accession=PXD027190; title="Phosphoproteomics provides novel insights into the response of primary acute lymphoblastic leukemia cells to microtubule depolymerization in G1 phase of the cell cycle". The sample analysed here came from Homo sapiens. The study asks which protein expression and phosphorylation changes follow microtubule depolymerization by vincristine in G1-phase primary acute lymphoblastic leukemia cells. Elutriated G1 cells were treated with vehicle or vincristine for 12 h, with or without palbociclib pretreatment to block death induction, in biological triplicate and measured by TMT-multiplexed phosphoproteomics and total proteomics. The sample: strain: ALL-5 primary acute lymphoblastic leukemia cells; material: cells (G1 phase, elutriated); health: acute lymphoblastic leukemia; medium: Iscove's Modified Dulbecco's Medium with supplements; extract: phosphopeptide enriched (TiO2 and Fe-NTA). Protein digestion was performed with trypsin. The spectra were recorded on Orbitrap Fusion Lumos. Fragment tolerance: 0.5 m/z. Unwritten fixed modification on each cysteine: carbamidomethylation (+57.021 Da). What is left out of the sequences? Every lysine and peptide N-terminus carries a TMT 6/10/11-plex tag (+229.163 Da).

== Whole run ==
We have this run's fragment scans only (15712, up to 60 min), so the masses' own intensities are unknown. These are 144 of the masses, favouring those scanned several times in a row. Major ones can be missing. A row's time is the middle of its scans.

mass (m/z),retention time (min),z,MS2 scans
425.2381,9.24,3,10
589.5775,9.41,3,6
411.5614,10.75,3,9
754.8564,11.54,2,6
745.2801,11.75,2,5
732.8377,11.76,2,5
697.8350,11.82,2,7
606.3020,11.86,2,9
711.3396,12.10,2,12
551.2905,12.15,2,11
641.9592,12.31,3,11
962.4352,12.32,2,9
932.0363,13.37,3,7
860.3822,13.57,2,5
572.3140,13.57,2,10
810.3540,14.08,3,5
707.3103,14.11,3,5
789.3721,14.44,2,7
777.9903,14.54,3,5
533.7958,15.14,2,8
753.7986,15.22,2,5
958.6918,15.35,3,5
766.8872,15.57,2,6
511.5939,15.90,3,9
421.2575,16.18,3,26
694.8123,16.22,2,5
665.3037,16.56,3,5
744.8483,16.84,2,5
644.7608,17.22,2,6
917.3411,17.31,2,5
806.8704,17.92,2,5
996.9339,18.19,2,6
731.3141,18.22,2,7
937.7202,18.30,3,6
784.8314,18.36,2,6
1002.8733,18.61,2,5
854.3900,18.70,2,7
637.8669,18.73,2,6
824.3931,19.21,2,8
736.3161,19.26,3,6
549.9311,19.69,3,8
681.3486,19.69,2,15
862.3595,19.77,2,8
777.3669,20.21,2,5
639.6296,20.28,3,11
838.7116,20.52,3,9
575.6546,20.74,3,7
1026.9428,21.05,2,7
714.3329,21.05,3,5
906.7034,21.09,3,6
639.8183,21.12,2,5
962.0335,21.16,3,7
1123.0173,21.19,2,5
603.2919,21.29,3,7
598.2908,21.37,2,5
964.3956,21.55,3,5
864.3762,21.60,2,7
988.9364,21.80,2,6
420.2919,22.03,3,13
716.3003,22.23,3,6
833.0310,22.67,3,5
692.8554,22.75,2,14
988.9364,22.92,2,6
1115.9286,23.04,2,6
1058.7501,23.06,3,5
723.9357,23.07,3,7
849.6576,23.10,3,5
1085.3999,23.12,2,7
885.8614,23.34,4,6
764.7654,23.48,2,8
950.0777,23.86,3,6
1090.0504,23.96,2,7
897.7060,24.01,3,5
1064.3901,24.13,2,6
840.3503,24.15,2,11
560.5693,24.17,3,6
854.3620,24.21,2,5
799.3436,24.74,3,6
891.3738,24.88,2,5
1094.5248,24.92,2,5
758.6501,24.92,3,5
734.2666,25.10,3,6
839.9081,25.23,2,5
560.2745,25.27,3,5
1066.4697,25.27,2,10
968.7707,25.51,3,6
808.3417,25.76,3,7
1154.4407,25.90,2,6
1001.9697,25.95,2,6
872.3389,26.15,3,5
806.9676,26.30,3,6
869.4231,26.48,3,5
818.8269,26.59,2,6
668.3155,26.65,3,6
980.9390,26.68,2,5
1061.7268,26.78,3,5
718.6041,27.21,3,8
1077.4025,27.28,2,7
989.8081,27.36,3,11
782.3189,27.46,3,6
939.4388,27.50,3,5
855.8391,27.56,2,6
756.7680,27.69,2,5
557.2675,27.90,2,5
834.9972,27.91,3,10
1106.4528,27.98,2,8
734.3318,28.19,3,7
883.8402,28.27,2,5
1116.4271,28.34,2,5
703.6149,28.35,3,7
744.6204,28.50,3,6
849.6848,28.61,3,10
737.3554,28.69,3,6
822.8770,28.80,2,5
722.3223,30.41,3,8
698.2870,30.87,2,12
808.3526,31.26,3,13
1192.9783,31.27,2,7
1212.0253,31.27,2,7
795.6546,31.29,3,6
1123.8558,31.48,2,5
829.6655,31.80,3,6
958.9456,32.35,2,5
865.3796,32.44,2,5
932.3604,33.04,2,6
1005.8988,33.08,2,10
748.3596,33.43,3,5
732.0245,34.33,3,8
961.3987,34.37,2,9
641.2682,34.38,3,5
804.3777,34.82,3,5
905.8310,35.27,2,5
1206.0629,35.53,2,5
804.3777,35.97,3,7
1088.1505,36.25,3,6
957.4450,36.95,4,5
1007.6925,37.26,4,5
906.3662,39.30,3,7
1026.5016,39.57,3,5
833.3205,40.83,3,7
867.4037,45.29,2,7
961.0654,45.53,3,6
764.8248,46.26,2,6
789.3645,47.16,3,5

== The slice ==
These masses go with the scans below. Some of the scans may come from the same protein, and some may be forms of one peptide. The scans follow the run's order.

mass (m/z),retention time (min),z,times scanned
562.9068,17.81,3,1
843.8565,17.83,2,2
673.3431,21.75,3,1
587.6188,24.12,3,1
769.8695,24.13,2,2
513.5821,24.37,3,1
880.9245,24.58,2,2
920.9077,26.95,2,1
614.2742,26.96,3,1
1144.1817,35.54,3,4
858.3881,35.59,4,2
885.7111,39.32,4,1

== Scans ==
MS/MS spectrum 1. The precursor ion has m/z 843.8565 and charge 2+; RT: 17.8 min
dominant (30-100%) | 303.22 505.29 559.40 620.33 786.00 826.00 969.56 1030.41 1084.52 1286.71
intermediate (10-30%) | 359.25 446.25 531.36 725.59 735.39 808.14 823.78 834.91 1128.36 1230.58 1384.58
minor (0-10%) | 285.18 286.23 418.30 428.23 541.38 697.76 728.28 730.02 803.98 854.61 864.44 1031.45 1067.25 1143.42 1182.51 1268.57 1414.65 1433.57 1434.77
Sequence: ESLPS[+79.9663]EDDSDQR
Estimated probability: 99%
Not ruled out: none
Source protein: Inactive tyrosine-protein kinase PRAG1 (PRAG1, Q86YV5)
Marked peaks:
* 303.22 = y2
* 505.29 = y4
* 620.33 = y5
* 735.39 = y6
* 864.44 = y7
* 1128.36 = y9
* 359.25 = b1
* 446.25 = b2
* 559.40 = b3
* 1182.51 = b8
* 1384.58 = b10
* 285.18 = y2-H2O
* 286.23 = y2-NH3
* 1030.41 = y9-H3PO4
* 1143.42 = y10-H3PO4
* 1230.58 = y11-H3PO4
* 428.23 = b2-H2O
* 541.38 = b3-H2O
* 725.59 = b5-H3PO4
* 854.61 = b6-H3PO4
* 969.56 = b7-H3PO4
* 1084.52 = b8-H3PO4
* 1286.71 = b10-H3PO4
* 1414.65 = b11-H3PO4
* 531.36 = a3
* 834.91 = prec-H2O++

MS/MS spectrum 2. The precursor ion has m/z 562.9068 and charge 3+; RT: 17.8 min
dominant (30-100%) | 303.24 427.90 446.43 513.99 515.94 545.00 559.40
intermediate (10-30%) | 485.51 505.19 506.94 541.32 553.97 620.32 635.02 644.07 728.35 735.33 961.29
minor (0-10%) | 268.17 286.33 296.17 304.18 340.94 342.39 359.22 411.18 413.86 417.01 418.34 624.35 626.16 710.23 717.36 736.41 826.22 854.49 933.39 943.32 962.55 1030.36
Same neutral mass as scan 1, in a different charge state and at about the same time. Recurring here: that scan's b1, b2, b3, y2, y4, y5 and y6.
Sequence: ESLPS[+79.9663]EDDSDQR
Estimated probability: 65%
Not ruled out: ES[+79.9663]LPSEDDSDQR 35%
The peaks do not settle the modification site.
Source protein: Inactive tyrosine-protein kinase PRAG1 (PRAG1, Q86YV5)
Marked peaks (best match):
* 303.24 = y2
* 505.19 = y4
* 620.32 = y5
* 735.33 = y6
* 359.22 = b1
* 446.43 = b2
* 559.40 = b3
* 933.39 = y8-H3PO4
* 541.32 = b3-H2O
* 854.49 = b6-H3PO4
* 427.90 = b6-H3PO4++
* 485.51 = b7-H3PO4++
* 644.07 = b10-H3PO4++
* 515.94 = y9-H3PO4++ or y8++
* 736.41 = y6 isotope

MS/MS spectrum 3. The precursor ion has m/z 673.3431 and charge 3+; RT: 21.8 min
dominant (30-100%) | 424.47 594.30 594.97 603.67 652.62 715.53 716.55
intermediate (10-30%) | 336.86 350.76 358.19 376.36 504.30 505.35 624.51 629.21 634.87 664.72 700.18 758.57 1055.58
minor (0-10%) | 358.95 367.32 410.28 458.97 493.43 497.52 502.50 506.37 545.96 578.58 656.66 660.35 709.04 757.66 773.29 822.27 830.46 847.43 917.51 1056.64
Sequence: HHPVFSS[+79.9663]SDPLEK
Estimated probability: 75%
Not ruled out: HHPVFS[+79.9663]SSDPLEK 10%; HHPVFSSS[+79.9663]DPLEK 10%
The peaks do not settle the modification site.
Source protein: Inactive tyrosine-protein kinase PRAG1 (PRAG1, Q86YV5)
Marked peaks (best match):
* 376.36 = y1
* 505.35 = y2
* 715.53 = y4
* 830.46 = y5
* 917.51 = y6
* 367.32 = b1
* 504.30 = b2
* 350.76 = b4++
* 847.43 = b5
* 424.47 = b5++
* 594.97 = b8++
* 652.62 = b9++
* 822.27 = b12++
* 458.97 = b6-H2O++
* 502.50 = b7-H3PO4++
* 545.96 = b8-H3PO4++
* 603.67 = b9-H3PO4++
* 773.29 = b12-H3PO4++
* 358.19 = y4++ or y1-H2O
* 506.37 = y2 isotope
* 716.55 = y4 isotope

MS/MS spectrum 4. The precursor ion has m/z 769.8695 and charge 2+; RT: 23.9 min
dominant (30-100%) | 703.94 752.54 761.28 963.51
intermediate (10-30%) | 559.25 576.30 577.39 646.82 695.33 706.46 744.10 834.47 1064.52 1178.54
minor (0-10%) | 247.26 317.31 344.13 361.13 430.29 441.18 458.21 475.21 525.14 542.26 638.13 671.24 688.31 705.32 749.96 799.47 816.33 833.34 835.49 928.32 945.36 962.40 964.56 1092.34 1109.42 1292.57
Sequence: SEM[+15.9949]QLQSEADR
Estimated probability: 90%
Not ruled out: none
Source protein: Recombining binding protein suppressor of hairless-like protein (RBPJL, Q9UBG7)
Marked peaks:
* 361.13 = y3
* 577.39 = y5
* 705.32 = y6
* 834.47 = b5
* 962.40 = b6
* 1178.54 = b8
* 559.25 = y5-H2O
* 688.31 = y6-NH3
* 928.32 = y8-H2O
* 576.30 = b3-NH3
* 816.33 = b5-H2O
* 945.36 = b6-NH3
* 761.28 = prec-H2O++
* 835.49 = b5 isotope

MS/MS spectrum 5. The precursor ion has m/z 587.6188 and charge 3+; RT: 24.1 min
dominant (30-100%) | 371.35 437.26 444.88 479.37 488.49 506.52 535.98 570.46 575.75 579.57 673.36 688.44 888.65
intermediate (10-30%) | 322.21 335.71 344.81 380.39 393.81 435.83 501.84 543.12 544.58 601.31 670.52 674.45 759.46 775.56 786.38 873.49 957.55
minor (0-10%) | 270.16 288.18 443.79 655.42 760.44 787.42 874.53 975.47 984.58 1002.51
Sequence: VSQGSAESLS[+79.9663]PSFR
Estimated probability: 98%
Not ruled out: none
Source protein: Inactive tyrosine-protein kinase PRAG1 (PRAG1, Q86YV5)
Marked peaks:
* 322.21 = y2
* 506.52 = y4
* 673.36 = y5
* 786.38 = y6
* 393.81 = y6++
* 873.49 = y7
* 437.26 = y7++
* 1002.51 = y8
* 501.84 = y8++
* 601.31 = b4
* 759.46 = b6
* 380.39 = b6++
* 888.65 = b7
* 444.88 = b7++
* 975.47 = b8
* 488.49 = b8++
* 655.42 = y5-H2O
* 775.56 = y7-H3PO4
* 984.58 = y8-H2O
* 670.52 = b5-H2O
* 435.83 = b7-H2O++
* 957.55 = b8-H2O
* 479.37 = b8-H2O++
* 535.98 = b9-H2O++
* 579.57 = b10-H3PO4++
* 344.81 = y6-H3PO4++ or b5++
* 544.58 = b3 or b9++
* 688.44 = b5 or y6-H3PO4
* 674.45 = y5 isotope
* 760.44 = b6 isotope
* 787.42 = y6 isotope
* 874.53 = y7 isotope

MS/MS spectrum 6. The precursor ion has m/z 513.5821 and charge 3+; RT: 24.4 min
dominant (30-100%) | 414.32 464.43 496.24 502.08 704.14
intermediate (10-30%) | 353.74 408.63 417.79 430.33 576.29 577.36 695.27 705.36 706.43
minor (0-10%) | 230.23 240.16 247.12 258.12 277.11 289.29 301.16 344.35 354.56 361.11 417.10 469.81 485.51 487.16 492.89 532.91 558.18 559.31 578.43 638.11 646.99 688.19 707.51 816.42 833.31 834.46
Sequence: SEM[+15.9949]QLQSEADR
Estimated probability: 90%
Not ruled out: none
Source protein: Recombining binding protein suppressor of hairless-like protein (RBPJL, Q9UBG7)
Marked peaks:
* 577.36 = y5
* 834.46 = b5
* 417.79 = b5++
* 559.31 = y5-H2O
* 816.42 = b5-H2O
* 578.43 = y5 isotope

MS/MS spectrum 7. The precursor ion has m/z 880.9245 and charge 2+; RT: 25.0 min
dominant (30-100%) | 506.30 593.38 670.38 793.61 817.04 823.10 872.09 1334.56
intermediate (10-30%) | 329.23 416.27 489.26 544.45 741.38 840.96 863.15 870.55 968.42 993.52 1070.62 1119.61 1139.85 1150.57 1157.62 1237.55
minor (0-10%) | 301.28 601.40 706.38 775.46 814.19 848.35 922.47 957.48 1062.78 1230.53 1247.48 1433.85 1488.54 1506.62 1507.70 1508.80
Sequence: VSQGS[+79.9663]AESLSPSFR
Estimated probability: 99%
Not ruled out: none
Source protein: Inactive tyrosine-protein kinase PRAG1 (PRAG1, Q86YV5)
Marked peaks:
* 506.30 = y4
* 593.38 = y5
* 706.38 = y6
* 793.61 = y7
* 922.47 = y8
* 993.52 = y9
* 329.23 = b1
* 416.27 = b2
* 544.45 = b3
* 601.40 = b4
* 968.42 = b7
* 489.26 = y4-NH3
* 775.46 = y7-H2O
* 1119.61 = y11-H3PO4
* 1247.48 = y12-H3PO4
* 1334.56 = y13-H3PO4
* 670.38 = b5-H3PO4
* 741.38 = b6-H3PO4
* 870.55 = b7-H3PO4
* 957.48 = b8-H3PO4
* 1070.62 = b9-H3PO4
* 1150.57 = b9-H2O
* 1157.62 = b10-H3PO4
* 1237.55 = b10-H2O
* 301.28 = a1
* 872.09 = prec-H2O++

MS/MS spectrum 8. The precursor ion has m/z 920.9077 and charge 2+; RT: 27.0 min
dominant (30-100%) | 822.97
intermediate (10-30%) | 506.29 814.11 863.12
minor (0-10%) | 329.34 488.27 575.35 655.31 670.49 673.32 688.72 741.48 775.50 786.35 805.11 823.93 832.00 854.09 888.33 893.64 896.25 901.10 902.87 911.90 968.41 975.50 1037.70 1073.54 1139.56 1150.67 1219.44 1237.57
Sequence: VSQGS[+79.9663]AESLS[+79.9663]PSFR
Estimated probability: 50%
Not ruled out: VS[+79.9663]QGSAESLS[+79.9663]PSFR 45%
The peaks do not settle the modification site.
Source protein: Inactive tyrosine-protein kinase PRAG1 (PRAG1, Q86YV5)
Marked peaks (best match):
* 506.29 = y4
* 673.32 = y5
* 786.35 = y6
* 968.41 = b7
* 575.35 = y5-H3PO4
* 775.50 = y7-H3PO4
* 975.50 = y9-H3PO4
* 670.49 = b5-H3PO4
* 741.48 = b6-H3PO4
* 1150.67 = b9-H2O
* 1237.57 = b10-H3PO4

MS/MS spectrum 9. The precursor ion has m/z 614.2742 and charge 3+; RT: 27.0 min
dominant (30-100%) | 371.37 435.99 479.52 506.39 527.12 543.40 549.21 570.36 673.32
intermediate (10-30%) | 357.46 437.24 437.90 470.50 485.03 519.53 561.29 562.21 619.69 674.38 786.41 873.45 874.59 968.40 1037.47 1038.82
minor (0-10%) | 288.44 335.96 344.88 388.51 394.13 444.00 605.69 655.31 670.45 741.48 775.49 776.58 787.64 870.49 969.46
Sequence: VS[+79.9663]QGSAESLS[+79.9663]PSFR
Estimated probability: 45%
Not ruled out: VSQGS[+79.9663]AESLS[+79.9663]PSFR 45%
The peaks do not settle the modification site.
Source protein: Inactive tyrosine-protein kinase PRAG1 (PRAG1, Q86YV5)
Marked peaks (best match):
* 506.39 = y4
* 673.32 = y5
* 786.41 = y6
* 873.45 = y7
* 968.40 = b7
* 485.03 = b7++
* 655.31 = y5-H2O
* 288.44 = y5-H3PO4++
* 344.88 = y6-H3PO4++
* 775.49 = y7-H3PO4
* 388.51 = y7-H3PO4++
* 670.45 = b5-H3PO4
* 741.48 = b6-H3PO4
* 870.49 = b7-H3PO4
* 435.99 = b7-H3PO4++
* 1037.47 = b8-H2O
* 479.52 = b8-H3PO4++
* 519.53 = b8-H2O++
* 619.69 = b10-H3PO4++
* 674.38 = y5 isotope
* 874.59 = y7 isotope
* 969.46 = b7 isotope

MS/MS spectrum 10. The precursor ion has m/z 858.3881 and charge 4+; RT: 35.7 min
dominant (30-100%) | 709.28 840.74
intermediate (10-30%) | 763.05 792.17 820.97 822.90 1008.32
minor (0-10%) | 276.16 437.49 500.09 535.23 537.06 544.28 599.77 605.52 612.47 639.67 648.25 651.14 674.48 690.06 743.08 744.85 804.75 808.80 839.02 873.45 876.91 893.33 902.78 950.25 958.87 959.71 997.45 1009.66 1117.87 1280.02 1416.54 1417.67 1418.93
Sequence: TCNS[+79.9663]PQNSTDSVSDIVPDSPFPGALGSDTR
Estimated probability: 80%
Not ruled out: none
Source protein: Ubiquitin carboxyl-terminal hydrolase 10 (USP10, Q14694), if the peptide is right
Marked peaks:
* 276.16 = y2
* 535.23 = y5
* 648.25 = y6
* 873.45 = y9
* 437.49 = y9++
* 1416.54 = y14
* 709.28 = y14++
* 997.45 = b6
* 1008.32 = b16++
* 958.87 = b16-H3PO4++ or b15++

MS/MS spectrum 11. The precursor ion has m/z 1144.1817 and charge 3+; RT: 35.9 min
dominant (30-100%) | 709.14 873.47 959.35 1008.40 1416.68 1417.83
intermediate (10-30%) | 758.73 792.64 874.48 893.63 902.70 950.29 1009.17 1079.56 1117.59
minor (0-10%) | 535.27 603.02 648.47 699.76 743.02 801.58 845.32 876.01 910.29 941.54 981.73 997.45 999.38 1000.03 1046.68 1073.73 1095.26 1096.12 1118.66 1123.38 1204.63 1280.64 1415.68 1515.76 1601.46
Sequence: TCNS[+79.9663]PQNSTDSVSDIVPDSPFPGALGSDTR
Estimated probability: 60%
Not ruled out: TCNSPQNSTDSVS[+79.9663]DIVPDSPFPGALGSDTR 10%; TCNSPQNSTDS[+79.9663]VSDIVPDSPFPGALGSDTR 5%; TCNSPQNS[+79.9663]TDSVSDIVPDSPFPGALGSDTR 5%
The peaks do not settle the modification site.
Source protein: Ubiquitin carboxyl-terminal hydrolase 10 (USP10, Q14694)
Marked peaks (best match):
* 535.27 = y5
* 648.47 = y6
* 873.47 = y9
* 1117.59 = y11
* 1204.63 = y12
* 603.02 = y12++
* 1416.68 = y14
* 709.14 = y14++
* 1515.76 = y15
* 758.73 = y15++
* 997.45 = b6
* 1008.40 = b16++
* 1000.03 = y20-H2O++
* 959.35 = b16-H3PO4++
* 874.48 = y9 isotope
* 1118.66 = y11 isotope
* 1417.83 = y14 isotope

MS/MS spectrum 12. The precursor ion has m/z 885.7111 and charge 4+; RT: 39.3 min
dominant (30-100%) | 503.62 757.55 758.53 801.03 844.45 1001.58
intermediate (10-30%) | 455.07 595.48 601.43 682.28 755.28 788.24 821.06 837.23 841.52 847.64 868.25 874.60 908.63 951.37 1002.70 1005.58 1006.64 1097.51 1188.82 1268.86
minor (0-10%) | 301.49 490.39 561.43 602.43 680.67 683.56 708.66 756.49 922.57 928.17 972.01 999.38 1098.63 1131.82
Sequence: LFAPVPFPSGSTEDVS[+79.9663]PSGPQQPPPLPQK
Estimated probability: 55%
Not ruled out: LFAPVPFPSGSTEDVSPS[+79.9663]GPQQPPPLPQK 15%; LFAPVPFPS[+79.9663]GSTEDVSPSGPQQPPPLPQK 10%; LFAPVPFPSGS[+79.9663]TEDVSPSGPQQPPPLPQK 10%
The peaks do not settle the modification site.
Source protein: Inactive tyrosine-protein kinase PRAG1 (PRAG1, Q86YV5)
Marked peaks (best match):
* 601.43 = y3
* 301.49 = y3++
* 908.63 = y6
* 455.07 = y6++
* 1005.58 = y7
* 503.62 = y7++
* 708.66 = y11++
* 490.39 = b2
* 561.43 = b3
* 757.55 = b5
* 1001.58 = b7
* 1097.51 = y18-NH3++ or y18-H2O++
* 602.43 = y3 isotope
* 758.53 = b5 isotope
* 1006.64 = y7 isotope

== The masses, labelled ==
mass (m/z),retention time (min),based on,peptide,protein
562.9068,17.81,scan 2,ESLPS[+79.9663]EDDSDQR (site uncertain),PRAG1
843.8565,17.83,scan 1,ESLPS[+79.9663]EDDSDQR,PRAG1
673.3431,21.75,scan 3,HHPVFSS[+79.9663]SDPLEK (site uncertain),PRAG1
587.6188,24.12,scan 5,VSQGSAESLS[+79.9663]PSFR,PRAG1
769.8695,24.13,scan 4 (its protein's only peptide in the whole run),SEM[+15.9949]QLQSEADR,RBPJL (rests on one peptide)
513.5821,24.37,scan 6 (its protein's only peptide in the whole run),SEM[+15.9949]QLQSEADR,RBPJL (rests on one peptide)
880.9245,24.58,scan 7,VSQGS[+79.9663]AESLSPSFR,PRAG1
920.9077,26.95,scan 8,VSQGS[+79.9663]AESLS[+79.9663]PSFR (site uncertain),PRAG1
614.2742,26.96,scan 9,VS[+79.9663]QGSAESLS[+79.9663]PSFR (site uncertain),PRAG1
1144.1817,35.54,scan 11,TCNS[+79.9663]PQNSTDSVSDIVPDSPFPGALGSDTR (site uncertain),USP10
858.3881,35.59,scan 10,TCNS[+79.9663]PQNSTDSVSDIVPDSPFPGALGSDTR (uncertain),"USP10, if the peptide is right"
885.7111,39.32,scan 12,LFAPVPFPSGSTEDVS[+79.9663]PSGPQQPPPLPQK (site uncertain),PRAG1

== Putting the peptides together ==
- Scans 1, 2, 3, 5, 7, 8, 9 and 12: 4 peptides of Inactive tyrosine-protein kinase PRAG1 (PRAG1, Q86YV5). These scans cover residues 230-241, 736-749, 790-818 and 872-884 of its 1406 residues.